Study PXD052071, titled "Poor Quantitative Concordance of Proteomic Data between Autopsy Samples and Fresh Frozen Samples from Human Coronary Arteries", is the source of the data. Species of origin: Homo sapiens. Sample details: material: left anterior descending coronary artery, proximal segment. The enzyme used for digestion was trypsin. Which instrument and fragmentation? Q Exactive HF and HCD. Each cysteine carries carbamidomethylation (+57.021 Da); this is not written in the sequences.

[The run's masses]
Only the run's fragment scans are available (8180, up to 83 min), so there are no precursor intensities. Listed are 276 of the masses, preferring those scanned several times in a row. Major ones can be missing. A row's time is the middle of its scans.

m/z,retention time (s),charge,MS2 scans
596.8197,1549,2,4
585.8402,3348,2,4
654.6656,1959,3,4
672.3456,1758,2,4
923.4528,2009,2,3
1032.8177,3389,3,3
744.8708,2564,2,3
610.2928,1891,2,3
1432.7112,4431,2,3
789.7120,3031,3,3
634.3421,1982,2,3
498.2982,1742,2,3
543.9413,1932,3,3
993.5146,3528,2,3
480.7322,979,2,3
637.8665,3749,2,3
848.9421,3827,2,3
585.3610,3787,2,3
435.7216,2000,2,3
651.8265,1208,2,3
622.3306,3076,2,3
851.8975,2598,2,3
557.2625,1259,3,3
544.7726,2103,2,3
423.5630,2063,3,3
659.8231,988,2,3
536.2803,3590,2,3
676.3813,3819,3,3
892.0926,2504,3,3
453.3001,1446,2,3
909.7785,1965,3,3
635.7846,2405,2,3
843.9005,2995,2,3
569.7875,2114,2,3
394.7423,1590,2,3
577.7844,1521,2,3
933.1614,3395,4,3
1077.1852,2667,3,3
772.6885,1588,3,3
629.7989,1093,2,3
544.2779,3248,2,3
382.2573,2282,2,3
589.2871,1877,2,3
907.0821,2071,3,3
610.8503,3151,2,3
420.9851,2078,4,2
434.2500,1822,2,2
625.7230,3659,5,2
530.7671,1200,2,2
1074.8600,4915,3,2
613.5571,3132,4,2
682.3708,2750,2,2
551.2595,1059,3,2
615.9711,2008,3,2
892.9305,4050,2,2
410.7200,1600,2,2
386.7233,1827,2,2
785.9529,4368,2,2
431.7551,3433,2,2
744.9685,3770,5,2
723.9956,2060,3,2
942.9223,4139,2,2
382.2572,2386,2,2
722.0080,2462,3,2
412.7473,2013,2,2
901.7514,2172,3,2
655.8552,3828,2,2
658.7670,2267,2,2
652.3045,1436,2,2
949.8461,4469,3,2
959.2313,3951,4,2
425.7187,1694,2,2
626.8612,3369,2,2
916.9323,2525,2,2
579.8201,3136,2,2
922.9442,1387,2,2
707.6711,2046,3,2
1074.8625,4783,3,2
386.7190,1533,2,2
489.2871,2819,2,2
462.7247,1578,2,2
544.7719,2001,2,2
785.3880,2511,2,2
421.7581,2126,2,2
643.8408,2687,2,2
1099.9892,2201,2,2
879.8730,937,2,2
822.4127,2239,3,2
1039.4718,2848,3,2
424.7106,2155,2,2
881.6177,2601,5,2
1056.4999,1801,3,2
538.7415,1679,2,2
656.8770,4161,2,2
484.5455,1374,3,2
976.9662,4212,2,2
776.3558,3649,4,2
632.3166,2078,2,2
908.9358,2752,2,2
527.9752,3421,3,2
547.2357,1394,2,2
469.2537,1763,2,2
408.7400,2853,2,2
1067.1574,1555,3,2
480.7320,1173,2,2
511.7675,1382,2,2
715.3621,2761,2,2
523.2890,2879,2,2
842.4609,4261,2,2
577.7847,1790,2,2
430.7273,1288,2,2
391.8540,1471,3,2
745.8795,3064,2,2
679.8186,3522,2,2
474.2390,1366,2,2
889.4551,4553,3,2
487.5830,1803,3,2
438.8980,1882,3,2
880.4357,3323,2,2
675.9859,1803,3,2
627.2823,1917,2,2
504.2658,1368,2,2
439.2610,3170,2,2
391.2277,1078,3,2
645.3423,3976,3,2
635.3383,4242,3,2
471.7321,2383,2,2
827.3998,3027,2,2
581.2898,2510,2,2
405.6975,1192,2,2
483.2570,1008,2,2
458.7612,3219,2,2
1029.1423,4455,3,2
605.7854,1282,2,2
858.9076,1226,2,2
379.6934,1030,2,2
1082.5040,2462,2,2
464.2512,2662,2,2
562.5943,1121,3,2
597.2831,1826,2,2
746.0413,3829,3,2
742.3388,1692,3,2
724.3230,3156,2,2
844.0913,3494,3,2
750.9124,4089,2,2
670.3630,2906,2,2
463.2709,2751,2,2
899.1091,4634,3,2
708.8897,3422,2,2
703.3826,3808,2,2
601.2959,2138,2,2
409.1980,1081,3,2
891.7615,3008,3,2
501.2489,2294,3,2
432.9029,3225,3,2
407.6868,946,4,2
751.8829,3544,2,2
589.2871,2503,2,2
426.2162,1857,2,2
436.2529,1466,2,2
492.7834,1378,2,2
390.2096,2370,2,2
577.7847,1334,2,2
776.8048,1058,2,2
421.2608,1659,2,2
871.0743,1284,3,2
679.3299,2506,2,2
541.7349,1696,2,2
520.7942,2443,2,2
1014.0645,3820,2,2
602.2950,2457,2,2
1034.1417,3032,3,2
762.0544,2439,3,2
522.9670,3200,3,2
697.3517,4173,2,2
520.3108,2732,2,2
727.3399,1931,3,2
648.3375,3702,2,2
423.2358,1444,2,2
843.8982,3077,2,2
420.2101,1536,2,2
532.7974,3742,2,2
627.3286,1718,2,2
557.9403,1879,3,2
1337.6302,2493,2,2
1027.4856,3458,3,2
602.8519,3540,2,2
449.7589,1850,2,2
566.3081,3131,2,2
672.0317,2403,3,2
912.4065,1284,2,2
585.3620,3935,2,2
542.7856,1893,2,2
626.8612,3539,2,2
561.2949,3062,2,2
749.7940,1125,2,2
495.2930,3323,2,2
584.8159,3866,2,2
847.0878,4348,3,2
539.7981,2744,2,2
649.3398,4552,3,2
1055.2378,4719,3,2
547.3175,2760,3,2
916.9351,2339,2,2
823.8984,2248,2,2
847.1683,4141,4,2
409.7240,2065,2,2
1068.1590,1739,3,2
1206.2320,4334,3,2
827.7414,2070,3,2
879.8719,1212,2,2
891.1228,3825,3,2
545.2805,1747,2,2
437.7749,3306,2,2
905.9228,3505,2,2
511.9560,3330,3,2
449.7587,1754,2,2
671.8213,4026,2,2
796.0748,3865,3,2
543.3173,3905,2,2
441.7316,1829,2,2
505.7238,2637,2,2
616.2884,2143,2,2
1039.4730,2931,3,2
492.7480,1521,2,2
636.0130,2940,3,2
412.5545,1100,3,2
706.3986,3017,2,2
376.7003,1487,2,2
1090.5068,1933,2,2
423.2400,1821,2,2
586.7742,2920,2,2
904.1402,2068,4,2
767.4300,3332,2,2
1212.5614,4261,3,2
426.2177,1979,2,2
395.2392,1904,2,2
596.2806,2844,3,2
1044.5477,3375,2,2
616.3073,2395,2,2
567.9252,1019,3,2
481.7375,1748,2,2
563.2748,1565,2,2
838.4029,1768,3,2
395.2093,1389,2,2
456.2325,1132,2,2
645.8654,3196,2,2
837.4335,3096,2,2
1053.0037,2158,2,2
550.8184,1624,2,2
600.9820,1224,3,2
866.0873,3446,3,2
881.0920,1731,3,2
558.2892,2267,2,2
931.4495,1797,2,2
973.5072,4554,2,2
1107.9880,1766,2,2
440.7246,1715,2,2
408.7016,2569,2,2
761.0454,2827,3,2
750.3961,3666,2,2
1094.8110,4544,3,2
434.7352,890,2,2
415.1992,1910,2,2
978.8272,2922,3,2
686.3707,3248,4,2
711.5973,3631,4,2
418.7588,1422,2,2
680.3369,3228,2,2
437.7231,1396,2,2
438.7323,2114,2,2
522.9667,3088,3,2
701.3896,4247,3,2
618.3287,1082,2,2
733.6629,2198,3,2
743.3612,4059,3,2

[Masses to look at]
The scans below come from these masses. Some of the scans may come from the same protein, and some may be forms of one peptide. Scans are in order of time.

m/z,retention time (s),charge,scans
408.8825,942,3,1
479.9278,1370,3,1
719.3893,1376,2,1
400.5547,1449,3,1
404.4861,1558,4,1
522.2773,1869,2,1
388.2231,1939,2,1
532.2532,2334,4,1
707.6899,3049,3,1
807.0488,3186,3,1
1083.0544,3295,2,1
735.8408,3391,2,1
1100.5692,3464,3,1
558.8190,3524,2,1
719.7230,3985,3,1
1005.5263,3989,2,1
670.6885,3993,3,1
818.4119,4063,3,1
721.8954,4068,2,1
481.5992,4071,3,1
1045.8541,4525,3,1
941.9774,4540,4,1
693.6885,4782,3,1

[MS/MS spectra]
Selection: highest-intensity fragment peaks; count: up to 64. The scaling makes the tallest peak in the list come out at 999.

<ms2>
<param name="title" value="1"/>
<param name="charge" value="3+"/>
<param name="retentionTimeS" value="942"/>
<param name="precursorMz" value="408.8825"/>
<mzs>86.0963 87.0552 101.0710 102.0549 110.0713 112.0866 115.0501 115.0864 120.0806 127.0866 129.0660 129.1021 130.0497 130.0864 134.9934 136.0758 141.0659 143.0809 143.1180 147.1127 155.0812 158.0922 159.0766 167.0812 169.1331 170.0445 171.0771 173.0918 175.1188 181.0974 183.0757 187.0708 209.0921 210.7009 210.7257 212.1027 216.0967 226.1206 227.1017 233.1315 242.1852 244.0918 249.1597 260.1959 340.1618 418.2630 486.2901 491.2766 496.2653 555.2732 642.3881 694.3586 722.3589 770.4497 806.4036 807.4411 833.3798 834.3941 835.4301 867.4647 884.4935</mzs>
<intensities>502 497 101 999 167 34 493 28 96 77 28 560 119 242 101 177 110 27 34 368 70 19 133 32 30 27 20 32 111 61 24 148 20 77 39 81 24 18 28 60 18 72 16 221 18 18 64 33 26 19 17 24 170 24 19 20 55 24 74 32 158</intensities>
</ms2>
Marked peaks: 147.1127 (y1); 260.1959 (y2); 486.2901 (y4); 642.3881 (y5); 770.4497 (y6); 884.4935 (y7); 491.2766 (y8++); 115.0501 (b2); 244.0918 (b3); 129.1021 (y1-H2O); 130.0864 (y1-NH3); 242.1852 (y2-H2O); 867.4647 (y7-NH3); 87.0552 (a2); 216.0967 (a3); 340.1618 (internal-PNQ); 722.3589 (internal-PNQRPE); 86.0963 (immonium L/I); 101.0710 (immonium Q); 102.0549 (immonium E); 112.0866 (immonium R-NH3)
Assignment: GGEPNQRPELK [very strong, 99%]
From: Dystroglycan 1 (DAG1, Q14118)

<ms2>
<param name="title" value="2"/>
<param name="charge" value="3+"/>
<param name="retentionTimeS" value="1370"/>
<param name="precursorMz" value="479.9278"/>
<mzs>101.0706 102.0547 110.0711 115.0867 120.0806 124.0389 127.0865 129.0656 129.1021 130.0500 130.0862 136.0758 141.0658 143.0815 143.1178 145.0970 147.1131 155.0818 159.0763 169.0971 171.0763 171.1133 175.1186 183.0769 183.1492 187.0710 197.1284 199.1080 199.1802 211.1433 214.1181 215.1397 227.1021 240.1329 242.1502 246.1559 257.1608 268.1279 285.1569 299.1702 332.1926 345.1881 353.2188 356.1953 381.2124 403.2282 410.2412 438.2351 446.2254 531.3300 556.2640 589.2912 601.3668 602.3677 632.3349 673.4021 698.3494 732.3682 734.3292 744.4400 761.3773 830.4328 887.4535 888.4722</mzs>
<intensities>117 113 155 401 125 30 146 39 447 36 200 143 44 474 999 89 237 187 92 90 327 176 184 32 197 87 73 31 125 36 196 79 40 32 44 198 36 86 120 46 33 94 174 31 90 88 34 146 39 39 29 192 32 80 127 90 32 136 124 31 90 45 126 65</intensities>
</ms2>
Marked peaks: 147.1131 (y1); 332.1926 (y3); 403.2282 (y4); 589.2912 (y6); 830.4328 (y8); 887.4535 (y9); 171.1133 (b2); 438.2351 (b5); 129.1021 (y1-H2O); 130.0862 (y1-NH3); 257.1608 (y2-H2O); 143.1178 (a2); 410.2412 (a5); 268.1279 (internal-P[+15.9949]GP); 299.1702 (internal-GP[+15.9949]K); 381.2124 (internal-LP[+15.9949]GP); 101.0706 (immonium Q); 102.0547 (immonium E)
Assignment: GLP[+15.9949]GPIGP[+15.9949]KGEAGQK [moderate, 70%]
From: Collagen alpha-1(VIII) chain (COL8A1, P27658), if the peptide is right

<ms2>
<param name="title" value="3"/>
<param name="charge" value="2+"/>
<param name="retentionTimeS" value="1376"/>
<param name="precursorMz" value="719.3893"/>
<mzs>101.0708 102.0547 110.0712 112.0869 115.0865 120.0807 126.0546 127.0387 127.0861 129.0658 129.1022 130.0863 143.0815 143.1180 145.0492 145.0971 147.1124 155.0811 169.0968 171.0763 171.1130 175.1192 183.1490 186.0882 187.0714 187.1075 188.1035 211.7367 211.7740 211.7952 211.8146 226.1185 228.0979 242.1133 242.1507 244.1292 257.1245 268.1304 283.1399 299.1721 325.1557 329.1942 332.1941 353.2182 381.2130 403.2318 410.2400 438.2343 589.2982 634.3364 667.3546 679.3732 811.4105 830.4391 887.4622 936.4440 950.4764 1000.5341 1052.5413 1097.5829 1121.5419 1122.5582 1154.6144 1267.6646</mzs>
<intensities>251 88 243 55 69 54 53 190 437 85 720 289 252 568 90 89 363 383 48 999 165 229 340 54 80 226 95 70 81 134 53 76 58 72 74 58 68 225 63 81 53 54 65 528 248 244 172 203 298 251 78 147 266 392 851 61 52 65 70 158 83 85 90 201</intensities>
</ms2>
Marked peaks: 147.1124 (y1); 332.1941 (y3); 403.2318 (y4); 589.2982 (y6); 830.4391 (y8); 887.4622 (y9); 1000.5341 (y10); 1097.5829 (y11); 1154.6144 (y12); 1267.6646 (y13); 634.3364 (y13++); 171.1130 (b2); 438.2343 (b5); 129.1022 (y1-H2O); 130.0863 (y1-NH3); 143.1180 (a2); 410.2400 (a5); 257.1245 (internal-AGQ); 268.1304 (internal-P[+15.9949]GP); 299.1721 (internal-GP[+15.9949]K); 381.2130 (internal-LP[+15.9949]GP); 101.0708 (immonium Q); 102.0547 (immonium E)
Assignment: GLP[+15.9949]GPIGP[+15.9949]KGEAGQK [moderate, 75%]
From: Collagen alpha-1(VIII) chain (COL8A1, P27658), if the peptide is right

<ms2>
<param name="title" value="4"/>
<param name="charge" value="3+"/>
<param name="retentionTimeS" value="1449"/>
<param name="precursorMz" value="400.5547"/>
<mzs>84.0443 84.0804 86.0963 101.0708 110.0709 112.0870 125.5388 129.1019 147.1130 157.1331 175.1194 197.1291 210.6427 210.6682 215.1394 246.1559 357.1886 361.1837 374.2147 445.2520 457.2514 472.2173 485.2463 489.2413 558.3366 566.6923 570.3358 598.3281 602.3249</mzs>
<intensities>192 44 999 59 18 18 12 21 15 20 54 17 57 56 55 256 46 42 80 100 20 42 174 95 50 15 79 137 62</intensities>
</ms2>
Marked peaks: 175.1194 (y1); 246.1559 (y2); 361.1837 (y3); 489.2413 (y4); 602.3249 (y5); 357.1886 (b3); 485.2463 (b4); 598.3281 (b5); 472.2173 (y4-NH3); 457.2514 (a4); 570.3358 (a5); 84.0443 (immonium E-H2O); 86.0963 (immonium L/I); 101.0708 (immonium Q); 112.0870 (immonium R-NH3)
Assignment: RAEQLLQDAR [very strong, 99%]
From: Laminin subunit beta-2 (LAMB2, P55268)

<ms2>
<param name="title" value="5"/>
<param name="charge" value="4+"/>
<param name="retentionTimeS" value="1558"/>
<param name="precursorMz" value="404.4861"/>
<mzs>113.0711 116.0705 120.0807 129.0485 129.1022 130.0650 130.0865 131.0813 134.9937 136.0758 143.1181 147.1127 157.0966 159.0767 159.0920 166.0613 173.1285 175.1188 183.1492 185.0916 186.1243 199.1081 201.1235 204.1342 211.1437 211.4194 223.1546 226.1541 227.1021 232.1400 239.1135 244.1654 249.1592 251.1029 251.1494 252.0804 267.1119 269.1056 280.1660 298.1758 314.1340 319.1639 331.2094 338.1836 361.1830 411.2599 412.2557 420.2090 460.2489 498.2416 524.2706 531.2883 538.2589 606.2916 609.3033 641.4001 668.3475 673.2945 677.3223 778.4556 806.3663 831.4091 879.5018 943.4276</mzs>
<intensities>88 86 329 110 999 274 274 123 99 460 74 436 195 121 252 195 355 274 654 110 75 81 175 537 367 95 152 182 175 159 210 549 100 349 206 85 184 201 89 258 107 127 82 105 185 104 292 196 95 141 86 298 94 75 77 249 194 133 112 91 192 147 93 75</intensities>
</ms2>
Marked peaks: 147.1127 (y1); 244.1654 (y2); 412.2557 (y4); 641.4001 (y6); 778.4556 (y7); 879.5018 (y8); 211.1437 (b2); 411.2599 (b4); 129.1022 (y1-H2O); 130.0865 (y1-NH3); 226.1541 (y2-H2O); 298.1758 (y3-NH3); 183.1492 (a2); 314.1340 (internal-SPE); 338.1836 (internal-VTH); 524.2706 (internal-PLSPE)
Assignment: IPLSPEVTHTKPAPK [very strong, 99%]
From: Target of Nesh-SH3 (ABI3BP, Q7Z7G0)

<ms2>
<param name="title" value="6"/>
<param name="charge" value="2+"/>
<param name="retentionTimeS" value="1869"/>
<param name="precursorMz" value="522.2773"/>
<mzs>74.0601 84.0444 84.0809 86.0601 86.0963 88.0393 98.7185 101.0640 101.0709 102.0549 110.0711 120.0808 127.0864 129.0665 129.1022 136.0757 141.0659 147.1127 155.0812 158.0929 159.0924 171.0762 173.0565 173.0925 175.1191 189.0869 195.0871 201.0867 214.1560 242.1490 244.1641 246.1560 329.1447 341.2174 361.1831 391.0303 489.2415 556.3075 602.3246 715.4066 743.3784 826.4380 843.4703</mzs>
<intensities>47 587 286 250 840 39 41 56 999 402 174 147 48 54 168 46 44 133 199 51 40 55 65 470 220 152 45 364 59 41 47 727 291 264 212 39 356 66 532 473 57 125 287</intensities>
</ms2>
Relative to scan 4, this peptide measures about 156.10 Da lighter. The peaks in common include that scan's y1, y2, y3, y4 and y5. Moved by the same mass: scan 4's b3 to 201.0867 (b2 here), b4 to 329.1447 (b3 here).
Marked peaks: 175.1191 (y1); 246.1560 (y2); 361.1831 (y3); 489.2415 (y4); 602.3246 (y5); 715.4066 (y6); 843.4703 (y7); 201.0867 (b2); 329.1447 (b3); 158.0929 (y1-NH3); 826.4380 (y7-NH3); 173.0925 (a2); 214.1560 (internal-QL-CO); 242.1490 (internal-QL); 84.0444 (immonium E-H2O); 86.0963 (immonium L/I); 88.0393 (immonium D); 101.0709 (immonium Q); 102.0549 (immonium E)
Assignment: AEQLLQDAR [very strong, 99%]
From: Laminin subunit beta-2 (LAMB2, P55268)

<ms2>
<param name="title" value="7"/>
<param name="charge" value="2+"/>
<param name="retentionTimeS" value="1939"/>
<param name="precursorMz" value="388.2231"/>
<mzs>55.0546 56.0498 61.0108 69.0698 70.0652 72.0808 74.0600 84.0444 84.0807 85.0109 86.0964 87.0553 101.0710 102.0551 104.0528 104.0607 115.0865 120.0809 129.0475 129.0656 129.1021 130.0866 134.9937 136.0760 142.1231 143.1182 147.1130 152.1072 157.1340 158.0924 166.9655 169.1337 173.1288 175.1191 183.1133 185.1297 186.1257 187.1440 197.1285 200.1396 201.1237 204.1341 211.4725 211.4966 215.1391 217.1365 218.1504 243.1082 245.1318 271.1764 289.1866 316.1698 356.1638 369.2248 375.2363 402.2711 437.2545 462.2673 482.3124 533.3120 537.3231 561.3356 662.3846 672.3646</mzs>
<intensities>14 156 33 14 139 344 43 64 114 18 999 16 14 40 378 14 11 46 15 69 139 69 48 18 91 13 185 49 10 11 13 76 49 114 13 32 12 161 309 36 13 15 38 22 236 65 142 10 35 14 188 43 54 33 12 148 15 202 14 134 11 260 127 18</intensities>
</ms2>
Marked peaks: 147.1130 (y1); 218.1504 (y2); 289.1866 (y3); 402.2711 (y4); 533.3120 (y5); 129.1021 (y1-H2O); 130.0866 (y1-NH3); 200.1396 (y2-H2O); 201.1237 (y2-NH3); 271.1764 (y3-H2O); 356.1638 (b3-H2O); 102.0551 (a1); 215.1391 (a2); 157.1340 (internal-LA-CO); 185.1297 (internal-LA); 217.1365 (internal-IM-CO); 245.1318 (internal-IM); 316.1698 (internal-MLA); 84.0444 (immonium E-H2O); 84.0807 (immonium K-NH3); 86.0964 (immonium L/I); 104.0528 (immonium M)
Assignment: EIMLAAK [very strong, 99%]
From: Cytochrome c oxidase subunit 5B, mitochondrial (COX5B, P10606)

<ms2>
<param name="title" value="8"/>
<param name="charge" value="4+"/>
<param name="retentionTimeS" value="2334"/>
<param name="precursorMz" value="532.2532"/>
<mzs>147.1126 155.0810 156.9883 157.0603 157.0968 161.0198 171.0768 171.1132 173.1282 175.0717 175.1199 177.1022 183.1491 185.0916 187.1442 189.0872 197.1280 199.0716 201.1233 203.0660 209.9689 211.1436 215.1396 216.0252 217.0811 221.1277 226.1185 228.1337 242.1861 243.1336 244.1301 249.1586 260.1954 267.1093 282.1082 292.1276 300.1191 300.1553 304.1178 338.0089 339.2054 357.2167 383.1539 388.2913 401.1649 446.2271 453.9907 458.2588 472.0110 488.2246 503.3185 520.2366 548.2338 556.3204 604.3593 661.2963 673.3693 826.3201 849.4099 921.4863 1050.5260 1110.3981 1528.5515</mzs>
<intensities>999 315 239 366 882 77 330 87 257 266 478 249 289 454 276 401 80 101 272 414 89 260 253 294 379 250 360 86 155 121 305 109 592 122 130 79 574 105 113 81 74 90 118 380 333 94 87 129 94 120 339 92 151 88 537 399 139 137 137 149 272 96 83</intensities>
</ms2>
Marked peaks: 147.1126 (y1); 260.1954 (y2); 388.2913 (y3); 503.3185 (y4); 604.3593 (y5); 921.4863 (y8); 1050.5260 (y9); 211.1436 (b2); 242.1861 (y2-H2O); 183.1491 (a2); 282.1082 (internal-PSD-H2O); 300.1191 (internal-PSD); 401.1649 (internal-PSDT); 458.2588 (internal-TDKL); 548.2338 (internal-PSDTF)
Assignment: IPSDTFYDHEDTTTDKLK [strong, 90%]
From: Dystroglycan 1 (DAG1, Q14118)

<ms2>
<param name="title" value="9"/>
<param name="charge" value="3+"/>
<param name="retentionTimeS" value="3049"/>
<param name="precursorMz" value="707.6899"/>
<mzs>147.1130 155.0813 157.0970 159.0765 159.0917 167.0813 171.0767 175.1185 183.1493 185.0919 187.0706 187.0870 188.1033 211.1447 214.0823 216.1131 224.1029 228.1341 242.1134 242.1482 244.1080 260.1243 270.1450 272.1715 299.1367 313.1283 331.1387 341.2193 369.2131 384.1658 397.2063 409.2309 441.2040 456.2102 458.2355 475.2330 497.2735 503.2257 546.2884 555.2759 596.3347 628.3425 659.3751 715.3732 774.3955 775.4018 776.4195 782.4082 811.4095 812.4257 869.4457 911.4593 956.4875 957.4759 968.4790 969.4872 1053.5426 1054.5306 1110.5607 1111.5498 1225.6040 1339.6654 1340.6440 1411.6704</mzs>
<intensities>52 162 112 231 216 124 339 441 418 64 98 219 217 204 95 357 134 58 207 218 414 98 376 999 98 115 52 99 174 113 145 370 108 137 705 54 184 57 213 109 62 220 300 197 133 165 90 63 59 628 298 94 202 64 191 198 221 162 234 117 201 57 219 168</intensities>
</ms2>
Marked peaks: 175.1185 (y1); 187.0706 (b2); 1054.5306 (b10); 1111.5498 (b11); 812.4257 (b15++); 159.0765 (a2)
Assignment: DAVQALQEAQGRAEREHGR [strong, 90%]
From: C-type lectin domain family 11 member A (CLEC11A, Q9Y240)

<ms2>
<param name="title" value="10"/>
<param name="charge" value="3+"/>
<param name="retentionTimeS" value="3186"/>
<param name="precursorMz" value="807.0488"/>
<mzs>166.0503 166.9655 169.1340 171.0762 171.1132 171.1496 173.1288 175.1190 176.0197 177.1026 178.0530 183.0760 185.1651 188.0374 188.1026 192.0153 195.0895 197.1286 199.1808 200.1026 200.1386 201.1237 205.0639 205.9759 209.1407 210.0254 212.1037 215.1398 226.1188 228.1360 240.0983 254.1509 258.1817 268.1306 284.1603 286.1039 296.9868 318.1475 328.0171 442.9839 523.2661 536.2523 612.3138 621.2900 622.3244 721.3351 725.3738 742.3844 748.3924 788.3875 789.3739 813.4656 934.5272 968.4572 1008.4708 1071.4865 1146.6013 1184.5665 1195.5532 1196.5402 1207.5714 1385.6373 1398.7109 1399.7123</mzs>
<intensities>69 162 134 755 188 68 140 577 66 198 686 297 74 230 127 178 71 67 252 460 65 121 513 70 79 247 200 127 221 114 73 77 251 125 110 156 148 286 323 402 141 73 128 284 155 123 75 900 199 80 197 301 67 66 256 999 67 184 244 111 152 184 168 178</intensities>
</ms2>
Marked peaks: 175.1190 (y1); 622.3244 (y12++); 183.0760 (b2); 166.0503 (b2-NH3)
Assignment: [-17.0265]-QASASQAVGETYHASGAELAGFQR [weak, 45%]
From: Sterol regulatory element-binding protein 2 (SREBF2, Q12772), if the peptide is right

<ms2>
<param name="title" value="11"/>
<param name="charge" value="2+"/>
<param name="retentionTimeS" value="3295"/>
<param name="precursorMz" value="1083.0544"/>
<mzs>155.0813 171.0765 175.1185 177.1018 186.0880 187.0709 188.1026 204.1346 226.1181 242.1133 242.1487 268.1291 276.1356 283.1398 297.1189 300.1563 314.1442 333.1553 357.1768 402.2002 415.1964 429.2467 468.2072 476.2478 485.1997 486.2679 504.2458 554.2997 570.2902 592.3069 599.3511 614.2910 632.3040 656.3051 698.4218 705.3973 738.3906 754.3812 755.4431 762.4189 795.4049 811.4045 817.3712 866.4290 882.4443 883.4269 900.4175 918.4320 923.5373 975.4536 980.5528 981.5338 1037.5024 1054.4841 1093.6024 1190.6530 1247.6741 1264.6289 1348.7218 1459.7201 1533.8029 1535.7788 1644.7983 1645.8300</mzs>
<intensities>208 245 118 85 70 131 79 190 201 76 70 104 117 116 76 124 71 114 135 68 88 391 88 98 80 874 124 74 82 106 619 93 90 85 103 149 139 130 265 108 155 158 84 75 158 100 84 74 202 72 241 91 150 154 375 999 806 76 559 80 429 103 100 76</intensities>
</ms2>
Marked peaks: 175.1185 (y1); 486.2679 (y4); 599.3511 (y5); 1190.6530 (y10); 975.4536 (b8); 1533.8029 (y13-NH3)
Assignment: WKEGNFNVYLSDLIPVDR [weak, 55%] / ENIFQQHRGLPPRQTMGR [very weak, 10%]
From: Polypeptide N-acetylgalactosaminyltransferase 5 (GALNT5, Q7Z7M9), if the peptide is right

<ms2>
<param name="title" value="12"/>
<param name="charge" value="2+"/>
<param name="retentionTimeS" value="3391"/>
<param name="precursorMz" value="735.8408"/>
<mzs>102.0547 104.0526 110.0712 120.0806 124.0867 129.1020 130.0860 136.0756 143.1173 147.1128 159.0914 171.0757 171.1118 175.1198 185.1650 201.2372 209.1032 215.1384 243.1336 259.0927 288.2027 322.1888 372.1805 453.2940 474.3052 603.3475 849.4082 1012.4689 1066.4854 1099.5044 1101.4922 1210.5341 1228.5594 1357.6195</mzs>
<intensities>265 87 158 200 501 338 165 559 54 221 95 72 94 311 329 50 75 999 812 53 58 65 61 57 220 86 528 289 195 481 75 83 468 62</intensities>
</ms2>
Marked peaks: 175.1198 (y1); 288.2027 (y2); 474.3052 (y4); 603.3475 (y5); 849.4082 (y7); 1012.4689 (y8); 1099.5044 (y9); 1228.5594 (y10); 1357.6195 (y11); 243.1336 (b2); 372.1805 (b3); 1210.5341 (y10-H2O); 215.1384 (a2); 259.0927 (internal-EE); 102.0547 (immonium E); 104.0526 (immonium M); 136.0756 (immonium Y)
Assignment: LEESYDMESVLR [very strong, 99%]
From: Serpin B6 (SERPINB6, P35237)

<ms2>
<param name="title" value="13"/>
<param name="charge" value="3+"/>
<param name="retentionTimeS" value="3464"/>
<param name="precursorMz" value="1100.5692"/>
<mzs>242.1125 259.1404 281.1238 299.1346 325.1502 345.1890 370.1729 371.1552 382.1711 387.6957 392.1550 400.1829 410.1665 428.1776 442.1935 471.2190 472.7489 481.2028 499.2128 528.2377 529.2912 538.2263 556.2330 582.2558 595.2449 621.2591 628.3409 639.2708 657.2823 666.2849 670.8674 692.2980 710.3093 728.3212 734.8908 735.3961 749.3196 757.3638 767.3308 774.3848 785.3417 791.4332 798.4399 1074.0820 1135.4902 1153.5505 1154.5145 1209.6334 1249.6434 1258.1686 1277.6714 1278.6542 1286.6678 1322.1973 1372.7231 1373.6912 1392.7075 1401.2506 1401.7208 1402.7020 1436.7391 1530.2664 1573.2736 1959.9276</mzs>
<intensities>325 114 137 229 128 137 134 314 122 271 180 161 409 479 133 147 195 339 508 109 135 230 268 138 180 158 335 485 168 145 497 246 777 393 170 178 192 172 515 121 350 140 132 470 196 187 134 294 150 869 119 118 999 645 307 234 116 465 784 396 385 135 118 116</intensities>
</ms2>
Marked peaks: nothing assigned
Assignment: not identified

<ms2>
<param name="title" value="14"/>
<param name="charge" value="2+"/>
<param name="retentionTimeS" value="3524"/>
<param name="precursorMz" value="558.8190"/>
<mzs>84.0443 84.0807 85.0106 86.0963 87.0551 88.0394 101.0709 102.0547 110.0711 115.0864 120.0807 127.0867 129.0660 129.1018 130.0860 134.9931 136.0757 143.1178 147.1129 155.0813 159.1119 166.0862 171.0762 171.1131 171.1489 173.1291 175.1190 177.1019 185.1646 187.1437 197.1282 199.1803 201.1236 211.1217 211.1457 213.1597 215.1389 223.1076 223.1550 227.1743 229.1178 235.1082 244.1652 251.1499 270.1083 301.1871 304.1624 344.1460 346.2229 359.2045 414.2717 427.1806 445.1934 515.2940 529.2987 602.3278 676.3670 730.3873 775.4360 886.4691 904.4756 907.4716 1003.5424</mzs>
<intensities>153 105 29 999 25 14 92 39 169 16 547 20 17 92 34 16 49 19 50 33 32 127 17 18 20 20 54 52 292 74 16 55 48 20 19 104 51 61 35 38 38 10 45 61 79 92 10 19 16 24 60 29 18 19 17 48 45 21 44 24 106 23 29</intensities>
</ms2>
Marked peaks: 147.1129 (y1); 244.1652 (y2); 301.1871 (y3); 414.2717 (y4); 529.2987 (y5); 676.3670 (y6); 775.4360 (y7); 904.4756 (y8); 1003.5424 (y9); 213.1597 (b2); 129.1018 (y1-H2O); 130.0860 (y1-NH3); 886.4691 (y8-H2O); 185.1646 (a2); 127.0867 (internal-GP-CO); 143.1178 (internal-IG-CO); 155.0813 (internal-GP); 171.1131 (internal-IG); 201.1236 (internal-VE-CO); 229.1178 (internal-VE); 84.0443 (immonium E-H2O); 84.0807 (immonium K-NH3); 86.0963 (immonium L/I); 88.0394 (immonium D); 102.0547 (immonium E); 120.0807 (immonium F)
Assignment: IVEVFDIGPK [very strong, 99%]
From: Collagen alpha-1(XII) chain (COL12A1, Q99715)

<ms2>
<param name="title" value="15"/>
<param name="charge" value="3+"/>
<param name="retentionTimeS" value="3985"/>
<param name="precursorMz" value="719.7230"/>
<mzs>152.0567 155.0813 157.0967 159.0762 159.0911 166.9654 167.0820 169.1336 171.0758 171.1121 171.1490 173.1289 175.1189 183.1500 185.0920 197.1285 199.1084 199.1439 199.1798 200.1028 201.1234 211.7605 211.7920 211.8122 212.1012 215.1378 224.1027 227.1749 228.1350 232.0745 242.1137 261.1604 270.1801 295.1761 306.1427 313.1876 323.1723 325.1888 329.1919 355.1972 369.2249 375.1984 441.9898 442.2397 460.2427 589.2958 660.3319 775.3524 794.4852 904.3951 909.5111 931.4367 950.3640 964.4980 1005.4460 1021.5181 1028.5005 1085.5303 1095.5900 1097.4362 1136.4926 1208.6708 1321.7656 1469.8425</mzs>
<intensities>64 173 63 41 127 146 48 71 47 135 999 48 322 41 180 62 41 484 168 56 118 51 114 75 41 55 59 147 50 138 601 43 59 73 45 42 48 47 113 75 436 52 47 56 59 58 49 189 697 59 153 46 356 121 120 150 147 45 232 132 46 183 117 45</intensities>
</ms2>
Marked peaks: 175.1189 (y1); 369.2249 (y3); 794.4852 (y7); 909.5111 (y8); 1095.5900 (y9); 1208.6708 (y10); 1321.7656 (y11); 199.1439 (b2); 270.1801 (b3); 171.1490 (a2); 159.0762 (internal-SA); 169.1336 (internal-VP-CO); 171.1121 (internal-VA); 197.1285 (internal-VP); 199.1084 (internal-PT); 199.1798 (internal-LL-CO); 227.1749 (internal-LL); 232.0745 (internal-AC); 261.1604 (internal-FL); 306.1427 (internal-SAF); 159.0911 (immonium W)
Assignment: VVACTSAFLLWDPTKVPPR [very strong, 99%]
From: Flavin reductase (NADPH) (BLVRB, P30043)

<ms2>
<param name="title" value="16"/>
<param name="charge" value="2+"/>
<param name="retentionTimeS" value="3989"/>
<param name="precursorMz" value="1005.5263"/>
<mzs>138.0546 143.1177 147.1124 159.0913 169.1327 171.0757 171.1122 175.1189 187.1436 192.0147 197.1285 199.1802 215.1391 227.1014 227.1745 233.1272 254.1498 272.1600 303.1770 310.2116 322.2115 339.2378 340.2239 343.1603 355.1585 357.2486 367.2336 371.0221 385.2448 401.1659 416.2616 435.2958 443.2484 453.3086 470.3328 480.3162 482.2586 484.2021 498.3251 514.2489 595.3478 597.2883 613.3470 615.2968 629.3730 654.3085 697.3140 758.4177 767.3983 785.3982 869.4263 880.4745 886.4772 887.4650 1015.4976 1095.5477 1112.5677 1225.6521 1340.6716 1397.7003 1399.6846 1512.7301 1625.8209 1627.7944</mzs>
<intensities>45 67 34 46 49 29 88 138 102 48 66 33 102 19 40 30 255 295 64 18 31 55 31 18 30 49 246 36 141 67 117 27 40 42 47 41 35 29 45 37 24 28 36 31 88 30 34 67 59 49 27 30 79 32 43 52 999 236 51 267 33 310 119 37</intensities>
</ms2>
Marked peaks: 175.1189 (y1); 303.1770 (y2); 416.2616 (y3); 629.3730 (y5); 758.4177 (y6); 886.4772 (y7); 1112.5677 (y9); 1225.6521 (y10); 1340.6716 (y11); 1397.7003 (y12); 1512.7301 (y13); 1625.8209 (y14); 171.1122 (b2); 272.1600 (b3); 385.2448 (b4); 498.3251 (b5); 613.3470 (b6); 785.3982 (b8); 1095.5477 (y9-NH3); 254.1498 (b3-H2O); 367.2336 (b4-H2O); 480.3162 (b5-H2O); 595.3478 (b6-H2O); 767.3983 (b8-H2O); 880.4745 (b9-H2O); 143.1177 (a2); 357.2486 (a4); 470.3328 (a5); 187.1436 (internal-LT-CO); 197.1285 (internal-LT-H2O); 199.1802 (internal-LL-CO); 215.1391 (internal-LT); 227.1014 (internal-PE); 227.1745 (internal-LL); 343.1603 (internal-ENV); 355.1585 (internal-PEQ); 401.1659 (internal-LDGD); 443.2484 (internal-TLLD); 484.2021 (internal-PEQE); 697.3140 (internal-PEQENV)
Assignment: GLTLLDGDLPEQENVLQR [very strong, 99%]
From: Perilipin-1 (PLIN1, O60240)

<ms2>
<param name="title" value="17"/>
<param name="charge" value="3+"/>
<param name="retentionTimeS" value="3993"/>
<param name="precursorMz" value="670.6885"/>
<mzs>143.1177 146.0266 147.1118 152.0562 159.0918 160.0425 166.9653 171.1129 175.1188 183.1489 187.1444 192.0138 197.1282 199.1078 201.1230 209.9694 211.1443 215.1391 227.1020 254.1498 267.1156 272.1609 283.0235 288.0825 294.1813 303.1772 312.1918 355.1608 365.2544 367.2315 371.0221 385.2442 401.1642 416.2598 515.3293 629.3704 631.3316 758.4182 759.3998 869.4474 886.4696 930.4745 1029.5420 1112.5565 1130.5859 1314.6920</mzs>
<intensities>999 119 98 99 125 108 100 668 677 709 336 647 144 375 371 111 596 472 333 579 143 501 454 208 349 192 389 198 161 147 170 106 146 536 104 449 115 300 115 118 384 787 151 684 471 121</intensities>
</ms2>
Same neutral mass as scan 16, in a different charge state and at about the same time. Shared peaks include scan 16's b4, y1, y2, y3, y5, y6, y7 and y9.
Marked peaks: 175.1188 (y1); 303.1772 (y2); 416.2598 (y3); 515.3293 (y4); 629.3704 (y5); 758.4182 (y6); 886.4696 (y7); 1112.5565 (y9); 171.1129 (b2); 272.1609 (b3); 385.2442 (b4); 869.4474 (y7-NH3); 254.1498 (b3-H2O); 367.2315 (b4-H2O); 143.1177 (a2); 183.1489 (internal-LP-CO); 187.1444 (internal-LT-CO); 197.1282 (internal-LT-H2O); 199.1078 (internal-PE-CO); 211.1443 (internal-LP); 215.1391 (internal-LT); 227.1020 (internal-PE); 288.0825 (internal-DGD); 355.1608 (internal-PEQ); 401.1642 (internal-LDGD)
Assignment: GLTLLDGDLPEQENVLQR [very strong, 99%]
From: Perilipin-1 (PLIN1, O60240)

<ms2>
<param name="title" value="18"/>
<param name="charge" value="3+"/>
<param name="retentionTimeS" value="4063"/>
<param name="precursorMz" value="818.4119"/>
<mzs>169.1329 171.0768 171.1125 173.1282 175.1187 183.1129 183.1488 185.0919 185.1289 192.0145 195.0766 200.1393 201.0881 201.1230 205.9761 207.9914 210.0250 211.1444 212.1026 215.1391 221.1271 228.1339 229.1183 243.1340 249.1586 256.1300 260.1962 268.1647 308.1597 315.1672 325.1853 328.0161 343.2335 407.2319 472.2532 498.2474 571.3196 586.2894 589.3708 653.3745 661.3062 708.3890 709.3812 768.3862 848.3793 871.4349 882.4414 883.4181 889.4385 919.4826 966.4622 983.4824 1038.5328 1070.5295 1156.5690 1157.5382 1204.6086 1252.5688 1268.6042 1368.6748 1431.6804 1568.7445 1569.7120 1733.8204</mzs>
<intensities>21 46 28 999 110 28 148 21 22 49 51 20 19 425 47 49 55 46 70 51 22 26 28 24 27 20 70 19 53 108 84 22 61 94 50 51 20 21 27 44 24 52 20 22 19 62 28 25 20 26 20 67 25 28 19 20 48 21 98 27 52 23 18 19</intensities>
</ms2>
Marked peaks: 260.1962 (y2); 407.2319 (y3); 653.3745 (y5); 768.3862 (y6); 882.4414 (y7); 983.4824 (y8); 1268.6042 (y11); 1431.6804 (y12); 1568.7445 (y13); 201.1230 (b2); 315.1672 (b3); 343.2335 (y3-CH4SO); 589.3708 (y5-CH4SO); 919.4826 (y8-CH4SO); 966.4622 (y8-NH3); 183.1129 (b2-H2O); 173.1282 (a2); 171.1125 (internal-LG); 183.1488 (internal-PL-CO); 200.1393 (internal-IN-CO); 211.1444 (internal-PL); 212.1026 (internal-NP); 228.1339 (internal-IN); 229.1183 (internal-EV); 268.1647 (internal-PLG); 325.1853 (internal-INP); 472.2532 (internal-PLGGF); 571.3196 (internal-PLGGFV)
Assignment: SINPLGGFVHYGEVTNDFVM[+15.9949]LK [very strong, 99%]
From: Large ribosomal subunit protein uL3 (RPL3, P39023)

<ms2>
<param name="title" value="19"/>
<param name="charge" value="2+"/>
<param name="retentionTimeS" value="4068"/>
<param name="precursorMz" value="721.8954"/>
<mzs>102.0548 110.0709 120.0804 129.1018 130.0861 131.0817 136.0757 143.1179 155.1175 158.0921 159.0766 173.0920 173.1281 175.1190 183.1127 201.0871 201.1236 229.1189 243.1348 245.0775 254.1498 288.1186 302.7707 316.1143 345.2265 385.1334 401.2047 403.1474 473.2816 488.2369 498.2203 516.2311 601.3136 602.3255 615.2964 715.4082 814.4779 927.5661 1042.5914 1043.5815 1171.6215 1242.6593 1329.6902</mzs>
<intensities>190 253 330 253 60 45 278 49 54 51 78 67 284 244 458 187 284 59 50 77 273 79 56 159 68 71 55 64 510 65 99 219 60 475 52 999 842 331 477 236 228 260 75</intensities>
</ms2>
Marked peaks: 175.1190 (y1); 345.2265 (y3); 473.2816 (y5); 602.3255 (y6); 715.4082 (y7); 814.4779 (y8); 927.5661 (y9); 1042.5914 (y10); 1171.6215 (y11); 1242.6593 (y12); 1329.6902 (y13); 201.1236 (b2); 401.2047 (b4); 516.2311 (b5); 158.0921 (y1-NH3); 183.1127 (b2-H2O); 254.1498 (b3-H2O); 498.2203 (b5-H2O); 173.1281 (a2); 488.2369 (a5); 131.0817 (internal-SA-CO); 159.0766 (internal-SA); 173.0920 (internal-AE-CO); 201.0871 (internal-AE); 229.1189 (internal-DL); 243.1348 (internal-LE); 245.0775 (internal-ED); 288.1186 (internal-SAE); 316.1143 (internal-AED); 403.1474 (internal-SAED); 102.0548 (immonium E)
Assignment: LSAEDLVLEGAGLR [very strong, 99%]
From: Laminin subunit gamma-1 (LAMC1, P11047)

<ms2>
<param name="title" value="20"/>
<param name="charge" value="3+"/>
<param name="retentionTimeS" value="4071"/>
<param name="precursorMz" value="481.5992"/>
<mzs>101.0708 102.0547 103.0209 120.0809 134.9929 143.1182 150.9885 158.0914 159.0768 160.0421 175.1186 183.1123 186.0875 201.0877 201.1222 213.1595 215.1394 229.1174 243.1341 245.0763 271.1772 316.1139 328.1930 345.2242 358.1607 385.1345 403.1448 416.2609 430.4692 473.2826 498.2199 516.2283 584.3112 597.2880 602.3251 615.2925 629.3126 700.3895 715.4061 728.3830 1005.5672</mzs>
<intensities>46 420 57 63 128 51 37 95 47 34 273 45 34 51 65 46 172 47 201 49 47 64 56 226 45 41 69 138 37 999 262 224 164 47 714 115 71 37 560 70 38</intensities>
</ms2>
The same neutral mass as scan 19, at another charge and at about the same time. Recurring here: scan 19's b2, b5, y1, y3, y5, y6 and y7.
Marked peaks: 175.1186 (y1); 345.2242 (y3); 416.2609 (y4); 473.2826 (y5); 602.3251 (y6); 715.4061 (y7); 201.1222 (b2); 516.2283 (b5); 629.3126 (b6); 728.3830 (b7); 158.0914 (y1-NH3); 271.1772 (y2-NH3); 584.3112 (y6-H2O); 183.1123 (b2-H2O); 498.2199 (b5-H2O); 700.3895 (a7); 159.0768 (internal-SA); 186.0875 (internal-GAG); 201.0877 (internal-AE); 213.1595 (internal-LV); 215.1394 (internal-LE-CO); 229.1174 (internal-DL); 243.1341 (internal-LE); 245.0763 (internal-ED); 316.1139 (internal-AED); 358.1607 (internal-EDL); 403.1448 (internal-SAED); 102.0547 (immonium E)
Assignment: LSAEDLVLEGAGLR [very strong, 99%]
From: Laminin subunit gamma-1 (LAMC1, P11047)

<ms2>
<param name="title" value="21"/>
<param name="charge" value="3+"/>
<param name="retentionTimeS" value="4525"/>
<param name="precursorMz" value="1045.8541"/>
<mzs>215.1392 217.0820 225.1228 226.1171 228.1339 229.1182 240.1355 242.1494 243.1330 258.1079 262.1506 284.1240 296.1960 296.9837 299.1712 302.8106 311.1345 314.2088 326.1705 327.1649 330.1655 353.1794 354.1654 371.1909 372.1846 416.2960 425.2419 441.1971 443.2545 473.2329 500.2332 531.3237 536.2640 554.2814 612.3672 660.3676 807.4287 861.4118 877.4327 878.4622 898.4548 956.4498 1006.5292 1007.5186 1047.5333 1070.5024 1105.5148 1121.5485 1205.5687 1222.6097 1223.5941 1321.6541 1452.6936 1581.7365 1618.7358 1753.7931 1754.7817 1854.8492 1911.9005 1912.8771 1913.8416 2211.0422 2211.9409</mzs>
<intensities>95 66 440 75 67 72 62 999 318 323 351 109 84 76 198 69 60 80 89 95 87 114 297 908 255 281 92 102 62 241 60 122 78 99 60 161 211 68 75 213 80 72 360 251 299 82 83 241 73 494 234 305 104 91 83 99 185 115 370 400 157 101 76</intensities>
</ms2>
Marked peaks: 416.2960 (y3); 531.3237 (y4); 660.3676 (y5); 807.4287 (y6); 878.4622 (y7); 1006.5292 (y8); 1121.5485 (y9); 1222.6097 (y10); 1321.6541 (y11); 1452.6936 (y12); 1581.7365 (y13); 1753.7931 (y15); 1854.8492 (y16); 1911.9005 (y17); 956.4498 (y17++); 1105.5148 (y20++); 242.1494 (b2); 371.1909 (b3); 1205.5687 (y10-NH3); 225.1228 (b2-NH3); 353.1794 (b3-H2O); 354.1654 (b3-NH3); 215.1392 (internal-EL-CO); 217.0820 (internal-ES); 228.1339 (internal-NL); 243.1330 (internal-EL); 258.1079 (internal-QE); 296.1960 (internal-SLI-H2O); 299.1712 (internal-IAN); 314.2088 (internal-SLI); 330.1655 (internal-LES); 500.2332 (internal-QELE); 1754.7817 (y15 M+1)
Assignment: LQELESLIANLGTGDEMVTDQAFEDRLK [very strong, 99%]
From: Laminin subunit gamma-1 (LAMC1, P11047)

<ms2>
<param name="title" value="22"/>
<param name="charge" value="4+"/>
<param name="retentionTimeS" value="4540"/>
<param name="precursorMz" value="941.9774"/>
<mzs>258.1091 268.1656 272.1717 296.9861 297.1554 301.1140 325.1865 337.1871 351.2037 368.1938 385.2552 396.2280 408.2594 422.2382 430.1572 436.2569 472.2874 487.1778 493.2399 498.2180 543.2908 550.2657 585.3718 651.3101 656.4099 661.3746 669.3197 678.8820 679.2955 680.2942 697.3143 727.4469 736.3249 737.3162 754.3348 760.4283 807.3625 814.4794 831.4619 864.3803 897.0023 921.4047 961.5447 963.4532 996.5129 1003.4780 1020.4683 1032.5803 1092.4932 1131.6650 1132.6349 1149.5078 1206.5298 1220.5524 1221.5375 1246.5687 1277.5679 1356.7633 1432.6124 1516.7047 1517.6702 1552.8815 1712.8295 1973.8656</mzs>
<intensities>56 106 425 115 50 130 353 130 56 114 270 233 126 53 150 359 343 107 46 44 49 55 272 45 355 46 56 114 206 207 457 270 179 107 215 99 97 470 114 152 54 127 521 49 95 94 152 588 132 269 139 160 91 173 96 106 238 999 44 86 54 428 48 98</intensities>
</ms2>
Marked peaks: 272.1717 (y2); 385.2552 (y3); 472.2874 (y4); 585.3718 (y5); 656.4099 (y6); 727.4469 (y7); 814.4794 (y8); 961.5447 (y9); 1032.5803 (y10); 1356.7633 (y13); 678.8820 (y13++); 1552.8815 (y15); 301.1140 (b3); 430.1572 (b4); 487.1778 (b5); 697.3143 (b7); 754.3348 (b8); 1246.5687 (b13); 1973.8656 (b21); 680.2942 (b7-NH3); 736.3249 (b8-H2O); 737.3162 (b8-NH3); 669.3197 (a7); 258.1091 (internal-QE); 268.1656 (internal-GPI); 297.1554 (internal-GAPA); 325.1865 (internal-VPQ); 337.1871 (internal-PAAP); 422.2382 (internal-PVPQ); 436.2569 (internal-PAAPV); 493.2399 (internal-PP[+15.9949]GPQ); 543.2908 (internal-PQVAF); 550.2657 (internal-PP[+15.9949]GPQG)
Assignment: DGQEGPIGPP[+15.9949]GPQGEQGVEGAPAAPVPQVAFSAALSLPR [weak, 60%]
From: EMILIN-1 (EMILIN1, Q9Y6C2), if the peptide is right

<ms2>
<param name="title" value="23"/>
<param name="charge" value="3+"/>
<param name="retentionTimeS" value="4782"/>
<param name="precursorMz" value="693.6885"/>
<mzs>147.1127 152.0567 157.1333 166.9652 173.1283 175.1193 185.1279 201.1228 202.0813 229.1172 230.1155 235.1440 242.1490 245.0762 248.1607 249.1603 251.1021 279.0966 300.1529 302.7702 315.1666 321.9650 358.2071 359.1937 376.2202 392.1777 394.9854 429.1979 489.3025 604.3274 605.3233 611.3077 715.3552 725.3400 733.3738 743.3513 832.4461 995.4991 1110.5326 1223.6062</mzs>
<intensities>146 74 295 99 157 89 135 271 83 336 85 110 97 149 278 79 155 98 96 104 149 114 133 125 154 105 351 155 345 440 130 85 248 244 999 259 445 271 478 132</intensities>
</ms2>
Marked peaks: 147.1127 (y1); 248.1607 (y2); 376.2202 (y3); 489.3025 (y4); 604.3274 (y5); 733.3738 (y6); 832.4461 (y7); 995.4991 (y8); 1110.5326 (y9); 1223.6062 (y10); 185.1279 (b2); 300.1529 (b3); 429.1979 (b4); 743.3513 (b7); 358.2071 (y3-H2O); 359.1937 (y3-NH3); 715.3552 (y6-H2O); 725.3400 (b7-H2O); 157.1333 (a2); 173.1283 (internal-SI-CO); 201.1228 (internal-SI); 202.0813 (internal-NS); 229.1172 (internal-ID); 230.1155 (internal-QT); 242.1490 (internal-IQ); 245.0762 (internal-DE); 251.1021 (internal-DY-CO); 279.0966 (internal-DY); 315.1666 (internal-INS)
Assignment: LADEINSIIDYVEDIQTK [very strong, 99%]
From: Laminin subunit alpha-2 (LAMA2, P24043)

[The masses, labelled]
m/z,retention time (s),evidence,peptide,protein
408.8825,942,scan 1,GGEPNQRPELK,DAG1
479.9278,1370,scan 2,GLP[+15.9949]GPIGP[+15.9949]KGEAGQK (uncertain),"COL8A1, if the peptide is right"
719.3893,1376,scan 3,GLP[+15.9949]GPIGP[+15.9949]KGEAGQK (uncertain),"COL8A1, if the peptide is right"
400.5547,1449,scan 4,RAEQLLQDAR,LAMB2
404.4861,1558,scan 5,IPLSPEVTHTKPAPK,ABI3BP
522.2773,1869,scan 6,AEQLLQDAR,LAMB2
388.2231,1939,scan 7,EIMLAAK,COX5B
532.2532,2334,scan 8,IPSDTFYDHEDTTTDKLK,DAG1
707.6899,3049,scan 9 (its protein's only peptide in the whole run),DAVQALQEAQGRAEREHGR,CLEC11A (rests on one peptide)
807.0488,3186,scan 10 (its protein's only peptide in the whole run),[-17.0265]-QASASQAVGETYHASGAELAGFQR (only a guess),"SREBF2, if the peptide is right (rests on one peptide)"
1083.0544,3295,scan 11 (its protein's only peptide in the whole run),WKEGNFNVYLSDLIPVDR (uncertain),"GALNT5, if the peptide is right (rests on one peptide)"
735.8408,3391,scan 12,LEESYDMESVLR,SERPINB6
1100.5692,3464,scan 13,unknown,-
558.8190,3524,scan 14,IVEVFDIGPK,COL12A1
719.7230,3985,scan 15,VVACTSAFLLWDPTKVPPR,BLVRB
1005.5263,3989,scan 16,GLTLLDGDLPEQENVLQR,PLIN1
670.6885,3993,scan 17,GLTLLDGDLPEQENVLQR,PLIN1
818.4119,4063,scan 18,SINPLGGFVHYGEVTNDFVM[+15.9949]LK,RPL3
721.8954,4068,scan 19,LSAEDLVLEGAGLR,LAMC1
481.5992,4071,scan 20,LSAEDLVLEGAGLR,LAMC1
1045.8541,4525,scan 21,LQELESLIANLGTGDEMVTDQAFEDRLK,LAMC1
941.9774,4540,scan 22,DGQEGPIGPP[+15.9949]GPQGEQGVEGAPAAPVPQVAFSAALSLPR (uncertain),"EMILIN1, if the peptide is right"
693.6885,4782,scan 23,LADEINSIIDYVEDIQTK,LAMA2

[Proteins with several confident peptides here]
- Scans 1 and 8: 2 peptides of Dystroglycan 1 (DAG1, Q14118). These scans cover residues 490-500 and 518-535 of its 895 residues.
- Scans 4 and 6: 2 peptides of Laminin subunit beta-2 (LAMB2, P55268). These scans cover residues 1582-1591 of its 1798 residues.
- Scans 19, 20 and 21: 2 peptides of Laminin subunit gamma-1 (LAMC1, P11047). These scans cover residues 590-603 and 1049-1076 of its 1609 residues.